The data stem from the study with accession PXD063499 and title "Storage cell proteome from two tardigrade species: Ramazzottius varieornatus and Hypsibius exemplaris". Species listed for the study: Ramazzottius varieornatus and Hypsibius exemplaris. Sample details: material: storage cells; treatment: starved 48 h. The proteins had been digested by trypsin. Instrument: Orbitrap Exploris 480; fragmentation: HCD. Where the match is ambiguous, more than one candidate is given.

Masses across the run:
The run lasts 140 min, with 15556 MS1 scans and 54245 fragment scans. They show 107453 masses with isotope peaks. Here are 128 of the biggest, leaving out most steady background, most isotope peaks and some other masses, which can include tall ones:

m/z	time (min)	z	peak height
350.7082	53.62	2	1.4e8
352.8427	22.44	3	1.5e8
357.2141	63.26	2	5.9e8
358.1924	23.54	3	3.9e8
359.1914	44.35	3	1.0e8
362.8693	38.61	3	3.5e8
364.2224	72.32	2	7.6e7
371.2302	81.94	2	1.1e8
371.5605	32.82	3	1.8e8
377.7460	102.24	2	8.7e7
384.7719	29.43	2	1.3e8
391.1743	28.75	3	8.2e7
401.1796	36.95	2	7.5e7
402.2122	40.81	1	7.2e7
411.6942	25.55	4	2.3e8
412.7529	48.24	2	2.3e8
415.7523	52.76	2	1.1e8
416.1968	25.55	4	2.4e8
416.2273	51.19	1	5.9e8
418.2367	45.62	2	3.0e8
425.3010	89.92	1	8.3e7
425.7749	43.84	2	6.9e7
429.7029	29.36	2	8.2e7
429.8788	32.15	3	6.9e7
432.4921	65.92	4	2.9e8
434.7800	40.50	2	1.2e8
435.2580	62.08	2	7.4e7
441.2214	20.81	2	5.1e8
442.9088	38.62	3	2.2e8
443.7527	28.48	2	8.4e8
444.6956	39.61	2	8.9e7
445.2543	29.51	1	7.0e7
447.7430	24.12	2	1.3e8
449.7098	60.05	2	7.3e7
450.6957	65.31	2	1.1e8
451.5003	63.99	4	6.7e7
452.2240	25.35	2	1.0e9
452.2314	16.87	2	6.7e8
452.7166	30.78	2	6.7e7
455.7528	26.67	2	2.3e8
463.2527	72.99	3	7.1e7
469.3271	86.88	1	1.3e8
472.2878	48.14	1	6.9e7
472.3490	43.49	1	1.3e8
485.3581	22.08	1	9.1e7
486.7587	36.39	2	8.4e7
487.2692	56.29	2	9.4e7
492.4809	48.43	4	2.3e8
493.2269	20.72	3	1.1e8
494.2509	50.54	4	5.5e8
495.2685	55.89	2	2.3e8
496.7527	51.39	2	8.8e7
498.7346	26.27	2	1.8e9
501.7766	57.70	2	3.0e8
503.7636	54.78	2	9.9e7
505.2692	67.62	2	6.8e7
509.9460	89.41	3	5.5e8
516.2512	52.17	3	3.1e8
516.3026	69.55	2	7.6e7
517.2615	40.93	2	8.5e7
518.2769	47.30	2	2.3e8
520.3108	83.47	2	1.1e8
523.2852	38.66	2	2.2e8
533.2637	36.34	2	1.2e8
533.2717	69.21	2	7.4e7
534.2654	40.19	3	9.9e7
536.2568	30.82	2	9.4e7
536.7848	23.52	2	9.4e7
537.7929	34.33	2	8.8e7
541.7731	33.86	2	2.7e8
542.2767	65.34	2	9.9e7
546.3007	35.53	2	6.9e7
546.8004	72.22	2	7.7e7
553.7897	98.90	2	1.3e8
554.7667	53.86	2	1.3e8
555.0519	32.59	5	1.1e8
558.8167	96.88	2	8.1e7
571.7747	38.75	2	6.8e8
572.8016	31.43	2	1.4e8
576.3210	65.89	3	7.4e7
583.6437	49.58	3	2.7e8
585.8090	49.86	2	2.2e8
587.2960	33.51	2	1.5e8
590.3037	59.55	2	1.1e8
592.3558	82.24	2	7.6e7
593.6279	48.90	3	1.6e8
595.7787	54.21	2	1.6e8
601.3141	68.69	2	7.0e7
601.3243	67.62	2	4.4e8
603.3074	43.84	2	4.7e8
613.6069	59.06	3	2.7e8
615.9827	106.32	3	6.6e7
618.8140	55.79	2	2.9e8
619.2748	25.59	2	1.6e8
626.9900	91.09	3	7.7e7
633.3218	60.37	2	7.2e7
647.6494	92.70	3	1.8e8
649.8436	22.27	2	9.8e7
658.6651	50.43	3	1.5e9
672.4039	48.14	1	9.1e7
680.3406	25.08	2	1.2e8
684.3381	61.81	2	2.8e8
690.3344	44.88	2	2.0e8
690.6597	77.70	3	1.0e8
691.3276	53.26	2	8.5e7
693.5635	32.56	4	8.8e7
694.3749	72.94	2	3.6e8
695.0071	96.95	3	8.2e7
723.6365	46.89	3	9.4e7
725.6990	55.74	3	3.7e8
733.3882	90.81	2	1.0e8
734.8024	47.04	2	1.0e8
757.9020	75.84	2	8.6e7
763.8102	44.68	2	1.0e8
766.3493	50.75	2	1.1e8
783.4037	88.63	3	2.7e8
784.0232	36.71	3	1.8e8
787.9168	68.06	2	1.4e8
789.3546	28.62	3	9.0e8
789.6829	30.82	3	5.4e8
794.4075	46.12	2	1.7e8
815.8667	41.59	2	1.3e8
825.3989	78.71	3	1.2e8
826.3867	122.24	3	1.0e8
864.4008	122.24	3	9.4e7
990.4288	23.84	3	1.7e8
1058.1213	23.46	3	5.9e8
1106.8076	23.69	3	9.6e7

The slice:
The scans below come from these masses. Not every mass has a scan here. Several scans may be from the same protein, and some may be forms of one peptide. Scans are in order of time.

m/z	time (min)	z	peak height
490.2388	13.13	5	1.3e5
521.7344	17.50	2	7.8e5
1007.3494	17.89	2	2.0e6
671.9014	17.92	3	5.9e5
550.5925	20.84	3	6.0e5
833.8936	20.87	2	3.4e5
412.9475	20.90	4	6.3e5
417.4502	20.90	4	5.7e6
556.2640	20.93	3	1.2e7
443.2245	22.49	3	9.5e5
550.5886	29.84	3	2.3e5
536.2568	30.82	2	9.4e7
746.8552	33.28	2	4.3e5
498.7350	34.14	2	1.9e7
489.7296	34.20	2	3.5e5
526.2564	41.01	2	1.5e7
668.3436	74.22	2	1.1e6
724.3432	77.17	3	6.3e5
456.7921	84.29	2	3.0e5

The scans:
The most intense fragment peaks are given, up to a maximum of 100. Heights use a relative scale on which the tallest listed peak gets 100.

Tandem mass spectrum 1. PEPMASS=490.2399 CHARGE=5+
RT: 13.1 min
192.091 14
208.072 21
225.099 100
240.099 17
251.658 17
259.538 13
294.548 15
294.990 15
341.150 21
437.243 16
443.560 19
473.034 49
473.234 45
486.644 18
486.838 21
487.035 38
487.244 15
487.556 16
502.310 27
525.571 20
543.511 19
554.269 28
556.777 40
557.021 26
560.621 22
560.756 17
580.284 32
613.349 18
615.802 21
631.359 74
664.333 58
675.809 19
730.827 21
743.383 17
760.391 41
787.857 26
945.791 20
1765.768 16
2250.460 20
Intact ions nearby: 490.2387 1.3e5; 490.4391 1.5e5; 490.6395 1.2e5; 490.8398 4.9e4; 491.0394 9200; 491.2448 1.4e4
Matched peaks: 225.099 b2+, 631.359 y5+, 664.333 y12++, 760.391 y6+, 487.035 parent-NH3^5 M+1, 580.284 y10++, 502.310 y4+, 787.857 b15++, 560.621 y15+++, 615.802 y11++, 486.838 parent-NH3^5, 730.827 b14++, 525.571 b15+++, 613.349 y5-H2O+, 486.644 parent-H2O^5, 560.756 b10++, 251.658 y4++, 487.556 b14+++, 437.243 y7++
Suggested sequence: SHGDKQDHSKPAGDNLEEARQK
Probability: 90%
From: Uncharacterized protein (RvY_08932-1, A0A1D1VGS6)

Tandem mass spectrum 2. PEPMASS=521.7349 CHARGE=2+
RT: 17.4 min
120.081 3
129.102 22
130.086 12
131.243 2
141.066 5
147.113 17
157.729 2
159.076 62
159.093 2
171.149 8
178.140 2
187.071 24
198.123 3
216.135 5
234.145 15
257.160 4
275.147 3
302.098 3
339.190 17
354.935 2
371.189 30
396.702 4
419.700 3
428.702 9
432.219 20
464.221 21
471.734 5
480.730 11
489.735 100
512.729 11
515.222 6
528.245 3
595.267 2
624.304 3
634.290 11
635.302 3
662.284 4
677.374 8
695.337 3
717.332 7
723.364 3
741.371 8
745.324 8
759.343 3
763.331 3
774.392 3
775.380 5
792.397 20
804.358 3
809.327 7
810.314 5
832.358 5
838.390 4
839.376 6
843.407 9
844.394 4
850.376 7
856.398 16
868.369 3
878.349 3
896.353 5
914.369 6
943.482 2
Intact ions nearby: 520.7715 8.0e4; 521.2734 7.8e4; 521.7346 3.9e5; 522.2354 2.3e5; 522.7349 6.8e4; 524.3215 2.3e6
Matched peaks: 489.735 parent-CH4SO++, 159.076 a2+, 371.189 y6++, 187.071 b2+, 129.102 y1-H2O+, 464.221 y8++, 792.397 y7-CH4SO+, 432.219 y8-CH4SO++, 339.190 y6-CH4SO++, 147.113 y1+, 856.398 y7+, 234.145 y2+, 130.086 y1-NH3+, 512.729 parent-H2O++, 634.290 a6+, 428.702 y7++, 741.371 y6+, 745.324 b7-CH4SO+, 677.374 y6-CH4SO+, 809.327 b7+, 839.376 y7-NH3+, 515.222 b5+, 896.353 b8+, 832.358 b8-CH4SO+, 216.135 y2-H2O+, 396.702 y7-CH4SO++, 838.390 y7-H2O+, 662.284 b6+, 528.245 y4+, 302.098 b3+, 878.349 b8-H2O+, 419.700 y7-H2O++, 723.364 y6-H2O+, 120.081 immonium F
Suggested sequence: DADGRFM(+15.99)SK
Probability: 99%
From: Uncharacterized protein (RvY_08932-1, A0A1D1VGS6)

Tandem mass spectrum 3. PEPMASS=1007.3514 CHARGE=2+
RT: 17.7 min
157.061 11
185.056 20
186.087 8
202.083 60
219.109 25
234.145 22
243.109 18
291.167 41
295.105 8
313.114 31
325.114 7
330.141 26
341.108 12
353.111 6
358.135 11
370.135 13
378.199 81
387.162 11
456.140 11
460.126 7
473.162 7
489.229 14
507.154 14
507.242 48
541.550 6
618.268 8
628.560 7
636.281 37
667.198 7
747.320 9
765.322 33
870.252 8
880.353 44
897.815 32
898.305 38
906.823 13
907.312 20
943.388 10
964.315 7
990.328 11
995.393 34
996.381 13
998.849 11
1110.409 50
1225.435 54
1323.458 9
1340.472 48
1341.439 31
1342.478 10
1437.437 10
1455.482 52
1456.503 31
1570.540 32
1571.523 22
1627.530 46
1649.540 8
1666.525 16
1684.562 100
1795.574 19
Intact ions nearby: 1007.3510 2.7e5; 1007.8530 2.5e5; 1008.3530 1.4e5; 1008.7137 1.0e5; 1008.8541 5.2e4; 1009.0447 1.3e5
Matched peaks: 1684.562 y16+, 378.199 y4+, 202.083 b2+, 1225.435 y11+, 1455.482 y13+, 1110.409 y10+, 507.242 y5+, 1340.472 y12+, 1627.530 y15+, 880.353 y8+, 291.167 y3+, 898.305 y17-NH3++, 636.281 y6+, 995.393 y9+, 765.322 y7+, 897.815 y17-H2O++, 313.114 b3-NH3+, 330.141 b3+, 234.145 y2+, 185.056 b2-NH3+, 1795.574 y17-NH3+, 243.109 internal-NQ, 489.229 y5-H2O+, 370.135 b4-NH3+, 906.823 y17++, 358.135 internal-QGGD, 387.162 b4+, 998.849 parent-NH3++, 747.320 y7-H2O+, 186.087 internal-QG, 618.268 y6-H2O+
Suggested sequence: SNQGGDDDDDDDEEESGSK
Probability: 99%
From: Uncharacterized protein (RvY_08932-1, A0A1D1VGS6)

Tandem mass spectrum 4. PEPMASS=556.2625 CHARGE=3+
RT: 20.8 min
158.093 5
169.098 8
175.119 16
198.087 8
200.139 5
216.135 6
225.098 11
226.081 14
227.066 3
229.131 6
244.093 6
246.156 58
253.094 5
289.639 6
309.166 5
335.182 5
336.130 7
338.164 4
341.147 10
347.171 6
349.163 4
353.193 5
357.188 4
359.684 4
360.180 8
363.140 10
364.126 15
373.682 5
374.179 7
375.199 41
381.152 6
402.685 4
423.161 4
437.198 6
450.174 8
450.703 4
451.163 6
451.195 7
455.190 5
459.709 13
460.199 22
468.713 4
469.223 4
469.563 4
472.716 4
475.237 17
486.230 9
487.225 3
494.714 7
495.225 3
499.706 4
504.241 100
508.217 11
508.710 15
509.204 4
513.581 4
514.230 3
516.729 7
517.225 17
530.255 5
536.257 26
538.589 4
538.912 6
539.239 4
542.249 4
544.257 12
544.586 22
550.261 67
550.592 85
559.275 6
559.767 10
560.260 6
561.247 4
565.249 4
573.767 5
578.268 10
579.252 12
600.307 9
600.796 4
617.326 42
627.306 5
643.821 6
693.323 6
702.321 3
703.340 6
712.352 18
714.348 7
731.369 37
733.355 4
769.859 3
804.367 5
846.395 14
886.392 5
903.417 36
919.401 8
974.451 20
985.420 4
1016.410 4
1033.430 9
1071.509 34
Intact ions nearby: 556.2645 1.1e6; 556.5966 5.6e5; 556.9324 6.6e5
Matched peaks: 504.241 y4+, 550.592 parent-NH3+++, 550.261 parent-H2O+++, 246.156 y2+, 617.326 y5+, 375.199 y3+, 731.369 y6+, 903.417 y8+, 1071.509 y10+, 536.257 y10++, 460.199 b9-NH3++, 974.451 y9+, 712.352 y13++, 517.225 b10-NH3++, 475.237 y13+++, 175.119 y1+, 364.126 b3-NH3+, 846.395 y7+, 226.081 b2-H2O+, 459.709 b9-H2O++, 579.252 b5-NH3+, 225.098 internal-HS, 363.140 b3-H2O+, 578.268 b5-H2O+, 341.147 internal-PAGD, 486.230 y4-H2O+, 1033.430 b10-NH3+, 600.307 y11++, 450.174 b4-H2O+, 169.098 internal-PA, 516.729 b10-H2O++, 714.348 y6-NH3+, 374.179 b7-NH3++, 216.135 internal-SK, 703.340 y13-H2O++, 381.152 b3+, 451.163 b4-NH3+, 643.821 y12++, 289.639 b5-H2O++, 229.131 y2-NH3+, 244.093 b2+, 347.171 b6++, 373.682 b7-H2O++, 353.193 internal-HSK, 573.767 b11-NH3++, 335.182 internal-HSK-H2O, 253.094 internal-DH, 309.166 y5++, 158.093 y1-NH3+, 804.367 b8-NH3+, 455.190 internal-PAGDN, 886.392 y8-NH3+, 402.685 b8-NH3++, 513.581 y14+++, 357.188 y3-H2O+, 468.713 b9++, 338.164 b6-H2O++, 227.066 b2-NH3+, 769.859 y14++
Suggested sequence: QDHSKPAGDNLEEAR
Probability: 99%
From: Uncharacterized protein (RvY_08932-1, A0A1D1VGS6)

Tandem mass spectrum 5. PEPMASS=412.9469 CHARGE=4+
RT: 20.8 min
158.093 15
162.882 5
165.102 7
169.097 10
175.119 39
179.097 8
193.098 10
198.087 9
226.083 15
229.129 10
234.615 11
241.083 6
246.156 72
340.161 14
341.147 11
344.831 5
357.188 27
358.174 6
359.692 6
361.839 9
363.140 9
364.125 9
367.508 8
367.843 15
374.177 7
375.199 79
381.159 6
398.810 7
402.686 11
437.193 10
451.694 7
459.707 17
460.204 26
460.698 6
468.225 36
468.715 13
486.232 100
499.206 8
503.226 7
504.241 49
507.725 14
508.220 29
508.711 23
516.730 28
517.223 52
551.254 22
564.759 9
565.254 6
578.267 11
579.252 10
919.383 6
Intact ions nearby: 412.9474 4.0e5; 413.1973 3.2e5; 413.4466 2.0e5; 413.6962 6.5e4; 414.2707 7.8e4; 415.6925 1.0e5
Matched peaks: no assignments
Suggested sequence: none found

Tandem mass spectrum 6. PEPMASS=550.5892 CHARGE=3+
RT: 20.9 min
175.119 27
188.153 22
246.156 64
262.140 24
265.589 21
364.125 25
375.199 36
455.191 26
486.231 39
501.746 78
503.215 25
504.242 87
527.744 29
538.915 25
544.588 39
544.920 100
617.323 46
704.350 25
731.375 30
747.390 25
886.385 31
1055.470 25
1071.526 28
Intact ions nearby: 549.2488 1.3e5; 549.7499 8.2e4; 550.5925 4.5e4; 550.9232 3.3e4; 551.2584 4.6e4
Relative to scan 4, the neutral mass is about 17.02 Da lighter. Recurring here: that scan's y1+, y2+, y3+, y4+, y5+ and y6+. Shifted by that mass: scan 4's b3+ to 364.125.
Matched peaks: 504.242 y4+, 246.156 y2+, 617.323 y5+, 486.231 y4-H2O+, 544.588 parent-H2O+++, 375.199 y3+, 886.385 y8-NH3+, 731.375 y6+, 527.744 y10-NH3++, 175.119 y1+, 455.191 internal-PAGDN, 364.125 b3+
Suggested sequence: (-17.03)-QDHSKPAGDNLEEAR
Probability: 99%
From: Uncharacterized protein (RvY_08932-1, A0A1D1VGS6)

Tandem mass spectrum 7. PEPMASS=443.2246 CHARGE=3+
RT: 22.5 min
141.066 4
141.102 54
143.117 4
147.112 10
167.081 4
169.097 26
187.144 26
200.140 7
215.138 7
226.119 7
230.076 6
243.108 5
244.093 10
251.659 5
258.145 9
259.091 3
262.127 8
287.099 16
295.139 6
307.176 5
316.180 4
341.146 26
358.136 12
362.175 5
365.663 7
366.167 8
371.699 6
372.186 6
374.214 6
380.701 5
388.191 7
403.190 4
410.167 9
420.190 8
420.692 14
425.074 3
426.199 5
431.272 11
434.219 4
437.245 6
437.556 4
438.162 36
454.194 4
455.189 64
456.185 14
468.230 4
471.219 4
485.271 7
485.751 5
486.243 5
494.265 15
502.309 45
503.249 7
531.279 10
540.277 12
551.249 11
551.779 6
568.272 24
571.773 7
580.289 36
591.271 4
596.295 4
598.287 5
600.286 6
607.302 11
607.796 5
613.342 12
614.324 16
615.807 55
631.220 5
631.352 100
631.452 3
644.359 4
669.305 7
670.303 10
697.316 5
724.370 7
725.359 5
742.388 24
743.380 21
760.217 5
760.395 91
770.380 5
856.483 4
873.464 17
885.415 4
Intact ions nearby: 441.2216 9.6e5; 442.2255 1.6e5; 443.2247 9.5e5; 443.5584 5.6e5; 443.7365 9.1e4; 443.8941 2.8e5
Against scan 1, the neutral mass is about 1119.51 Da lighter. Recurring here: scan 1's y4+, y4++, y5+, y6+, y7++, y10++ and y11++.
Matched peaks: 631.352 y5+, 760.395 y6+, 455.189 b5+, 615.807 y11++, 141.102 a2+, 502.309 y4+, 580.289 y10++, 438.162 b5-NH3+, 169.097 b2+, 341.146 b4+, 568.272 b6+, 742.388 y6-H2O+, 614.324 y5-NH3+, 287.099 internal-GDN, 494.265 y8++, 540.277 a6+, 613.342 y5-H2O+, 358.136 internal-AGDN, 551.249 b6-NH3+, 431.272 y3+, 147.112 y1+, 244.093 internal-AGD, 258.145 y2-NH3+, 571.773 y10-NH3++, 226.119 b3+, 551.779 y9++, 372.186 y6-NH3++, 230.076 internal-DN, 371.699 y6-H2O++, 437.245 y7++, 307.176 y5-H2O++, 251.659 y4++, 485.751 y8-NH3++, 380.701 y6++, 697.316 b7+, 316.180 y5++, 259.091 internal-EE
Suggested sequence: PAGDNLEEARQK
Probability: 99%
From: Uncharacterized protein (RvY_08932-1, A0A1D1VGS6)

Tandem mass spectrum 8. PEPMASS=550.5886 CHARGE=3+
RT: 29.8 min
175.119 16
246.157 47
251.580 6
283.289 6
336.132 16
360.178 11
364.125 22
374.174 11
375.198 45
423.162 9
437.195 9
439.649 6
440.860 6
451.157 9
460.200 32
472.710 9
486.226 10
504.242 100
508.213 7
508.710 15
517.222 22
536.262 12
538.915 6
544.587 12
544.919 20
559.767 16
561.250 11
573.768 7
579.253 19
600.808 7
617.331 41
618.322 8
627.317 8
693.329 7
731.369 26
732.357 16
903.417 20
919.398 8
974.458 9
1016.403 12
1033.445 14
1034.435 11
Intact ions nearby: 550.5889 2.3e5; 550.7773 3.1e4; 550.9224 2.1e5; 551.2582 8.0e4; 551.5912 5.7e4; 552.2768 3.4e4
Same precursor as scan 6, but 9 min later. Recurring here: scan 6's b3+, y1+, y2+, y3+, y4+, y5+ and y6+.
Matched peaks: 504.242 y4+, 246.157 y2+, 375.198 y3+, 617.331 y5+, 460.200 b9++, 731.369 y6+, 364.125 b3+, 517.222 b10++, 903.417 y8+, 544.919 parent-NH3+++, 579.253 b5+, 175.119 y1+, 336.132 a3+, 508.710 b10-NH3++, 1033.445 b10+, 1016.403 b10-NH3+, 544.587 parent-H2O+++, 536.262 y10++, 374.174 b7++, 486.226 y4-H2O+, 974.458 y9+, 451.157 b4+, 423.162 a4+, 919.398 b9+, 573.768 b11++, 508.213 b10-H2O++
Suggested sequence: (-17.03)-QDHSKPAGDNLEEAR
Probability: 99%
From: Uncharacterized protein (RvY_08932-1, A0A1D1VGS6)

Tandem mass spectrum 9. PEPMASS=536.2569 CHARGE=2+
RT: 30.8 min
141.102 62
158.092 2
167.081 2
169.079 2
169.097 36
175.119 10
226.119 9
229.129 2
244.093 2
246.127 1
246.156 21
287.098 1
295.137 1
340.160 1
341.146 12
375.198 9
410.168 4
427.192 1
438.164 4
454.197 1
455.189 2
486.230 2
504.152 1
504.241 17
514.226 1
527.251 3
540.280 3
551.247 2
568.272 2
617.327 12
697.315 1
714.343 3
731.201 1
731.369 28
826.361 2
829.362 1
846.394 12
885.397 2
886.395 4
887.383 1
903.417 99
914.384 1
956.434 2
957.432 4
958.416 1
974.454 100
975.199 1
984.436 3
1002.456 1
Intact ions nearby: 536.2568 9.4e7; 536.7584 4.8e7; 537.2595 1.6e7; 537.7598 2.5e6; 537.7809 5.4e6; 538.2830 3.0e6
Relative to scan 7, the neutral mass is about 256.15 Da lighter. Shared peaks include that scan's b2+, b3+, b4+, b5+, b6+ and b7+. Moved by the same mass: scan 7's y3+ to 175.119 (y1+ here), y4+ to 246.156 (y2+ here), y5+ to 375.198 (y3+ here), y6+ to 504.241 (y4+ here).
Matched peaks: 974.454 y9+, 903.417 y8+, 141.102 a2+, 169.097 b2+, 731.369 y6+, 246.156 y2+, 504.241 y4+, 341.146 b4+, 617.327 y5+, 846.394 y7+, 175.119 y1+, 226.119 b3+, 375.198 y3+, 438.164 b5-NH3+, 886.395 y8-NH3+, 957.432 y9-NH3+, 527.251 parent-H2O++, 714.343 y6-NH3+, 540.280 a6+, 455.189 b5+, 826.361 b8+, 158.092 y1-NH3+, 229.129 y2-NH3+, 568.272 b6+, 486.230 y4-H2O+, 551.247 b6-NH3+, 244.093 internal-AGD, 427.192 a5+, 697.315 b7+, 287.098 internal-GDN, 829.362 y7-NH3+
Suggested sequence: PAGDNLEEAR
Probability: 99%
From: Uncharacterized protein (RvY_08932-1, A0A1D1VGS6)

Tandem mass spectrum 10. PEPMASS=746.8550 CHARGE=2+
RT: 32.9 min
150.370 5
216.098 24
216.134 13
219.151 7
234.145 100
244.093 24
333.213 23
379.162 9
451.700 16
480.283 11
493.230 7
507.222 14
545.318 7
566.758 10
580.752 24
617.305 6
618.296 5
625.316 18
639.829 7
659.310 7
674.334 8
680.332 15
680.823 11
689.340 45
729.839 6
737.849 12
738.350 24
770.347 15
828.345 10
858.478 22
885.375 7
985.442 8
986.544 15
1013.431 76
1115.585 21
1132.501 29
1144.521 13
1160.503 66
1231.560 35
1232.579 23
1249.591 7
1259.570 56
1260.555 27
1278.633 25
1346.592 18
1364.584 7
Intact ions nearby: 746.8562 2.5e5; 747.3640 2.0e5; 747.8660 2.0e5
Matched peaks: 234.145 y2+, 1013.431 b9+, 1160.503 b10+, 1259.570 b11+, 689.340 y12++, 1132.501 a10+, 216.098 a2+, 244.093 b2+, 738.350 parent-NH3++, 580.752 b10++, 1232.579 y11-NH3+, 333.213 y3+, 625.316 y11++, 1346.592 b12+, 680.332 y12-H2O++, 507.222 b9++, 216.134 y2-H2O+, 737.849 parent-H2O++, 480.283 y4+, 680.823 y12-NH3++, 828.345 b7+, 985.442 a9+, 885.375 b8+
Suggested sequence: DQPRDESGQFVSK
Probability: 98%
From: a variant or close relative of Uncharacterized protein (RvY_08932-1, A0A1D1VGS6)

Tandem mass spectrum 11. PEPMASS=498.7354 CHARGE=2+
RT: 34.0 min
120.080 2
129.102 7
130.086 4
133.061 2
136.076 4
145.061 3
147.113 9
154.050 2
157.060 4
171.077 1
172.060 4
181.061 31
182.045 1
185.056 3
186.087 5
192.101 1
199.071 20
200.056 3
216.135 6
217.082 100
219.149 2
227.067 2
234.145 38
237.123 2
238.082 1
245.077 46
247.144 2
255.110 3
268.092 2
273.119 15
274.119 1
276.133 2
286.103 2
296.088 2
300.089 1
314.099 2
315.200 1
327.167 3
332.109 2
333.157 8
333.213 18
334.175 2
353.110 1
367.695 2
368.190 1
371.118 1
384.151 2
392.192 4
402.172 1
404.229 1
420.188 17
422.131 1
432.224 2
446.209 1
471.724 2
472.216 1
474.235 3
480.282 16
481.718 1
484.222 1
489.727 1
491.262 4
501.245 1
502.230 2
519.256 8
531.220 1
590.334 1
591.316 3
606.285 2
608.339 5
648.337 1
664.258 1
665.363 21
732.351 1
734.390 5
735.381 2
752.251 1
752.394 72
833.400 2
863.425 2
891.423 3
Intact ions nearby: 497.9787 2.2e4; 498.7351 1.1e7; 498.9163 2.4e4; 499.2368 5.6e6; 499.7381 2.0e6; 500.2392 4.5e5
Relative to scan 10, this peptide measures about 496.24 Da lighter. Recurring here: that scan's y2+, y3+ and y4+. Shifted by that mass: scan 10's b7+ to 332.109 (b3+ here), b10+ to 664.258 (b6+ here).
Matched peaks: 217.082 a2+, 752.394 y7+, 245.077 b2+, 234.145 y2+, 665.363 y6+, 333.213 y3+, 420.188 internal-SGQF, 480.282 y4+, 273.119 internal-SGQ, 147.113 y1+, 333.157 internal-GQF, 129.102 y1-H2O+, 216.135 y2-H2O+, 734.390 y7-H2O+, 186.087 internal-GQ, 608.339 y5+, 130.086 y1-NH3+, 145.061 internal-SG, 255.110 internal-SGQ-H2O, 591.316 y5-NH3+, 367.695 y7-H2O++, 432.224 internal-GQFV, 120.080 immonium F, 332.109 b3+, 863.425 y8-H2O+, 314.099 b3-H2O+, 334.175 internal-FVS, 227.067 b2-H2O+, 276.133 internal-QF, 219.149 internal-FV-CO, 247.144 internal-FV, 648.337 y6-NH3+, 590.334 y5-H2O+, 664.258 b6+, 315.200 y3-H2O+, 371.118 b4-H2O+, 368.190 y7-NH3++, 489.727 parent-H2O++
Suggested sequence: DESGQFVSK
Probability: 99%
From: a variant or close relative of Uncharacterized protein (RvY_08932-1, A0A1D1VGS6)

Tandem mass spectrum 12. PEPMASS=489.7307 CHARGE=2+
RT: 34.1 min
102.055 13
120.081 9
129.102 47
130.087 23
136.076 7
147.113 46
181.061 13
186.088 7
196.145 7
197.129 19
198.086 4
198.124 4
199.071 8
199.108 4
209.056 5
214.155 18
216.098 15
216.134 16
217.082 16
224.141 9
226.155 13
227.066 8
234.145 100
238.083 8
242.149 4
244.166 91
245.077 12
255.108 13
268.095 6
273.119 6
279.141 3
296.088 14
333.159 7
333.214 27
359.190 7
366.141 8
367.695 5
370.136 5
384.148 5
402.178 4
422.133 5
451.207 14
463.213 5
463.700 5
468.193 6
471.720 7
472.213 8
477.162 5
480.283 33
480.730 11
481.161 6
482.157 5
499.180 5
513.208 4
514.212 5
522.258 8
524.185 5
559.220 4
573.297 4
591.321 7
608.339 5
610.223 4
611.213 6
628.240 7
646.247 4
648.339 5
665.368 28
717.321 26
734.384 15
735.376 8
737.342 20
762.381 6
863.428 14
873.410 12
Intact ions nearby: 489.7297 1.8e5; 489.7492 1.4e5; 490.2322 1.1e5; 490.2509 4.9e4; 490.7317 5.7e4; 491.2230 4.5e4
Compared with scan 11, the neutral mass is about 18.01 Da lighter. The peaks in common include that scan's b2+, y1+, y2+, y3+, y4+, y5+ and y6+. Shifted by that mass: that scan's b6+ to 646.247, y7+ to 734.384.
Matched peaks: 234.145 y2+, 129.102 y1-H2O+, 147.113 y1+, 480.283 y4+, 665.368 y6+, 333.214 y3+, 130.087 y1-NH3+, 216.134 y2-H2O+, 217.082 a2+, 734.384 y7+, 863.428 y8+, 296.088 b3-H2O+, 102.055 immonium E, 181.061 internal-ES(-18.01)-H2O, 255.108 internal-S(-18.01)GQ, 245.077 b2+, 480.730 parent-H2O++, 120.081 immonium F, 199.071 internal-ES(-18.01), 227.066 b2-H2O+, 186.088 internal-GQ, 628.240 b6-H2O+, 591.321 y5-NH3+, 367.695 y7++, 648.339 y6-NH3+, 608.339 y5+, 482.157 b5-NH3+, 499.180 b5+, 402.178 internal-S(-18.01)GQF, 646.247 b6+
Suggested sequence: DES(-18.01)GQFVSK
Probability: 85%
From: a variant or close relative of Uncharacterized protein (RvY_08932-1, A0A1D1VGS6)

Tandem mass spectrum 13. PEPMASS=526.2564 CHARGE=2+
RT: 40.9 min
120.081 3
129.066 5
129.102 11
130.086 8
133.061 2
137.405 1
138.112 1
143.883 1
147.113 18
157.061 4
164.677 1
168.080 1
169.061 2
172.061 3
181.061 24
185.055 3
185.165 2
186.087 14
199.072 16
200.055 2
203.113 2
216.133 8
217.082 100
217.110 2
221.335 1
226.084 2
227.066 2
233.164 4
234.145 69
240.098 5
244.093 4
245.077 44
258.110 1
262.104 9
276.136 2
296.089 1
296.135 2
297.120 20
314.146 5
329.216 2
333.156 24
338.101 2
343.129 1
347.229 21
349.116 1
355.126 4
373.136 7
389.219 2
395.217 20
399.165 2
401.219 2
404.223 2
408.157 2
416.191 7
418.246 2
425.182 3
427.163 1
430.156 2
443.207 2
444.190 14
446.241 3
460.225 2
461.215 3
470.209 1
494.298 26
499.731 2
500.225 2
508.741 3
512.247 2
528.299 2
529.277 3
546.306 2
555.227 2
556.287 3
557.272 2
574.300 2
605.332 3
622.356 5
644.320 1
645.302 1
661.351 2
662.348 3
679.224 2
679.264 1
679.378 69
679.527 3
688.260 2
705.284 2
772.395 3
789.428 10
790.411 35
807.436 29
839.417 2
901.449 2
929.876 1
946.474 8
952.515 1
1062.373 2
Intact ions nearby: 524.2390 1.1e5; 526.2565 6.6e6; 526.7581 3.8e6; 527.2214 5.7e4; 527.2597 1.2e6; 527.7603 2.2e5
Matched peaks: 217.082 a2+, 679.378 y6+, 234.145 y2+, 245.077 b2+, 790.411 y7-NH3+, 807.436 y7+, 494.298 y4+, 333.156 internal-GQF, 347.229 y3+, 395.217 y7-H2O++, 147.113 y1+, 186.087 internal-QG, 129.102 y1-H2O+, 789.428 y7-H2O+, 130.086 y1-NH3+, 216.133 y2-H2O+, 373.136 b3+, 622.356 y5+, 314.146 internal-QGQ, 240.098 internal-EQ-H2O, 355.126 b3-H2O+, 461.215 internal-QGQF, 120.081 immonium F, 662.348 y6-NH3+, 605.332 y5-NH3+, 446.241 internal-GQFI, 705.284 b6+, 430.156 b4+, 460.225 y8-NH3++, 688.260 b6-NH3+, 276.136 internal-QF, 227.066 b2-H2O+, 404.223 y7++, 389.219 internal-QFI, 329.216 y3-H2O+, 258.110 internal-EQ
Suggested sequence: DEQGQFISK
Probability: 99%
From: Uncharacterized protein (RvY_08932-1, A0A1D1VGS6)

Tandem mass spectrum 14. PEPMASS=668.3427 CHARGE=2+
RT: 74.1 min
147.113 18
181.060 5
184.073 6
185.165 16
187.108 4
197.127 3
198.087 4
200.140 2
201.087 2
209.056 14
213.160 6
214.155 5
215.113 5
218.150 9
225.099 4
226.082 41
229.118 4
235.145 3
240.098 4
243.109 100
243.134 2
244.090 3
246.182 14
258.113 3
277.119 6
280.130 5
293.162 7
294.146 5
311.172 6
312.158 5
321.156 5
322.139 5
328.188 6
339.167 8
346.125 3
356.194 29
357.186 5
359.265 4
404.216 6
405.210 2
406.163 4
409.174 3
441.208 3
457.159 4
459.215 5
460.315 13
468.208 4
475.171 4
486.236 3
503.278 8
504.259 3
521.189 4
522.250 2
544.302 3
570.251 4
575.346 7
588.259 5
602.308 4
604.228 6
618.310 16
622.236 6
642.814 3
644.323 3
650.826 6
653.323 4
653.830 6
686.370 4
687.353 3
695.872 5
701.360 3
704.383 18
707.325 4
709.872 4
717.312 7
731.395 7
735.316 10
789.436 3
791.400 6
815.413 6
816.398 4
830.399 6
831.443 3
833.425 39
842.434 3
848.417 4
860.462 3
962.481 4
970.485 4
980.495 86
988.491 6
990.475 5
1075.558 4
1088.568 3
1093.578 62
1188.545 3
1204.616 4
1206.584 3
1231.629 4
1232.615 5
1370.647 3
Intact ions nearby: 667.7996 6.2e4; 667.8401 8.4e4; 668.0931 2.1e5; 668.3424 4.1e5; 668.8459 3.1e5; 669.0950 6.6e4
Matched peaks: 243.109 b2+, 980.495 y8+, 1093.578 y9+, 226.082 b2-NH3+, 833.425 y7+, 356.194 b3+, 704.383 y6+, 147.113 y1+, 185.165 internal-IV-CO, 246.182 y2+, 460.315 y4+, 339.167 b3-NH3+, 575.346 y5+, 277.119 internal-FE, 815.413 y7-H2O+, 213.160 internal-IV, 215.113 a2+, 962.481 y8-H2O+, 521.189 internal-FEED, 406.163 internal-FEE, 359.265 y3+, 225.099 b2-H2O+, 1204.616 y10-NH3+, 816.398 y7-NH3+, 1075.558 y9-H2O+, 686.370 y6-H2O+, 475.171 internal-EEDT, 486.236 b4-NH3+, 687.353 y6-NH3+, 346.125 internal-EDT
Suggested sequence: NQLFEEDTIVK
Probability: 99%
From: Proteasome subunit alpha type (RvY_00787-1, A0A1D1UE01)

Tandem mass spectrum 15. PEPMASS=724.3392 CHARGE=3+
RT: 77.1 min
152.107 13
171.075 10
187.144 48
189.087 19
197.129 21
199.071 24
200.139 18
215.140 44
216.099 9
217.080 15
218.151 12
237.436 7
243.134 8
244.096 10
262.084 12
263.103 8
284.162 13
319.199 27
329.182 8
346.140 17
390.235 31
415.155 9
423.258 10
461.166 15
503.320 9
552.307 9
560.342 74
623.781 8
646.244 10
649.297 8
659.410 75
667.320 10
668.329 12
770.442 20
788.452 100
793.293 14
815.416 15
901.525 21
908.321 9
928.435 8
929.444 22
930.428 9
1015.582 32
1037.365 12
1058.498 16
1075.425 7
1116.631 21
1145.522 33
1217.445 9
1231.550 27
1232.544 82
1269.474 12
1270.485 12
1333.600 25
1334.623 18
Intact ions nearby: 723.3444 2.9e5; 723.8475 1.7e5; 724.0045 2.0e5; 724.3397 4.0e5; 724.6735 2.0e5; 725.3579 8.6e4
Matched peaks: 788.452 y8+, 659.410 y7+, 560.342 y6+, 215.140 internal-IE-CO, 1015.582 y10+, 390.235 y4+, 319.199 y3+, 199.071 b2-H2O+, 1116.631 y11+, 770.442 y8-H2O+, 189.087 a2+, 200.139 y2-H2O+, 346.140 b3-H2O+, 461.166 b4-H2O+, 217.080 b2+, 1270.485 b11+ M+1, 218.151 y2+, 1269.474 b11+, 262.084 internal-M(+15.99)N, 244.096 internal-NE, 646.244 b6-H2O+, 503.320 y5+, 216.099 internal-TN, 263.103 internal-FD, 243.134 internal-IE, 329.182 internal-TNI
Suggested sequence: ESFDGQM(+15.99)NETNIEVGIATAK as its M+1 isotope
Probability: 99%
From: Proteasome subunit alpha type (RvY_00787-1, A0A1D1UE01)

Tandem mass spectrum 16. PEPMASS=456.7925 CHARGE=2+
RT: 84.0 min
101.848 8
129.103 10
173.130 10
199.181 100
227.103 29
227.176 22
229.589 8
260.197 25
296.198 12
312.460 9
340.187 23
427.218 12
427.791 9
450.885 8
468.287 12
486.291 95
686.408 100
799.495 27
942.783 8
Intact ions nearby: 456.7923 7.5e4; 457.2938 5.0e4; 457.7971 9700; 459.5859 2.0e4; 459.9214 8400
Matched peaks: 199.181 a2+, 686.408 y6+, 486.291 y4+, 227.103 internal-PE, 799.495 y7+, 260.197 y2+, 340.187 internal-LPE, 227.176 b2+, 468.287 y4-H2O+, 296.198 b3-H2O+, 427.218 internal-SLPE, 129.103 y1-H2O+
Suggested sequence: LLSLPELK
Probability: 95%
From: Proteasome subunit alpha type (RvY_00787-1, A0A1D1UE01)

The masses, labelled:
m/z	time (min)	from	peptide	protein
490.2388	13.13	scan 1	SHGDKQDHSKPAGDNLEEARQK	Uncharacterized protein (A0A1D1VGS6)
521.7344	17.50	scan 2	DADGRFM(+15.99)SK	Uncharacterized protein (A0A1D1VGS6)
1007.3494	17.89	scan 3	SNQGGDDDDDDDEEESGSK	Uncharacterized protein (A0A1D1VGS6)
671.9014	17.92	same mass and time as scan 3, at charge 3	SNQGGDDDDDDDEEESGSK	Uncharacterized protein (A0A1D1VGS6)
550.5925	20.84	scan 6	(-17.03)-QDHSKPAGDNLEEAR	Uncharacterized protein (A0A1D1VGS6)
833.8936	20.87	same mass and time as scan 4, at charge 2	QDHSKPAGDNLEEAR	Uncharacterized protein (A0A1D1VGS6)
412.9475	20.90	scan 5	no label	-
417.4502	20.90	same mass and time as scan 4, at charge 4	QDHSKPAGDNLEEAR	Uncharacterized protein (A0A1D1VGS6)
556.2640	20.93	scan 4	QDHSKPAGDNLEEAR	Uncharacterized protein (A0A1D1VGS6)
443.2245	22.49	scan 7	PAGDNLEEARQK	Uncharacterized protein (A0A1D1VGS6)
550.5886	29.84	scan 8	(-17.03)-QDHSKPAGDNLEEAR	Uncharacterized protein (A0A1D1VGS6)
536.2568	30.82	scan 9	PAGDNLEEAR	Uncharacterized protein (A0A1D1VGS6)
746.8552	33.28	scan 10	DQPRDESGQFVSK	a variant or close relative of Uncharacterized protein (A0A1D1VGS6)
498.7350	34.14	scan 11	DESGQFVSK	a variant or close relative of Uncharacterized protein (A0A1D1VGS6)
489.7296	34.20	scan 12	DES(-18.01)GQFVSK	a variant or close relative of Uncharacterized protein (A0A1D1VGS6)
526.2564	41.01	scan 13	DEQGQFISK	Uncharacterized protein (A0A1D1VGS6)
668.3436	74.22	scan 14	NQLFEEDTIVK	Proteasome subunit alpha type (A0A1D1UE01)
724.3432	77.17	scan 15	ESFDGQM(+15.99)NETNIEVGIATAK as its M+1 isotope	Proteasome subunit alpha type (A0A1D1UE01)
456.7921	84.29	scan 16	LLSLPELK	Proteasome subunit alpha type (A0A1D1UE01)

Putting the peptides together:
- Scans 1, 2, 3, 4, 6, 7, 8, 9, 10, 11, 12 and 13: 9 peptides of Uncharacterized protein (RvY_08932-1, A0A1D1VGS6) or of its close relatives.
- Scans 14, 15 and 16: 3 peptides of Proteasome subunit alpha type (RvY_00787-1, A0A1D1UE01). These scans cover residues 55-65, 198-217 and 222-229 of its 236 residues.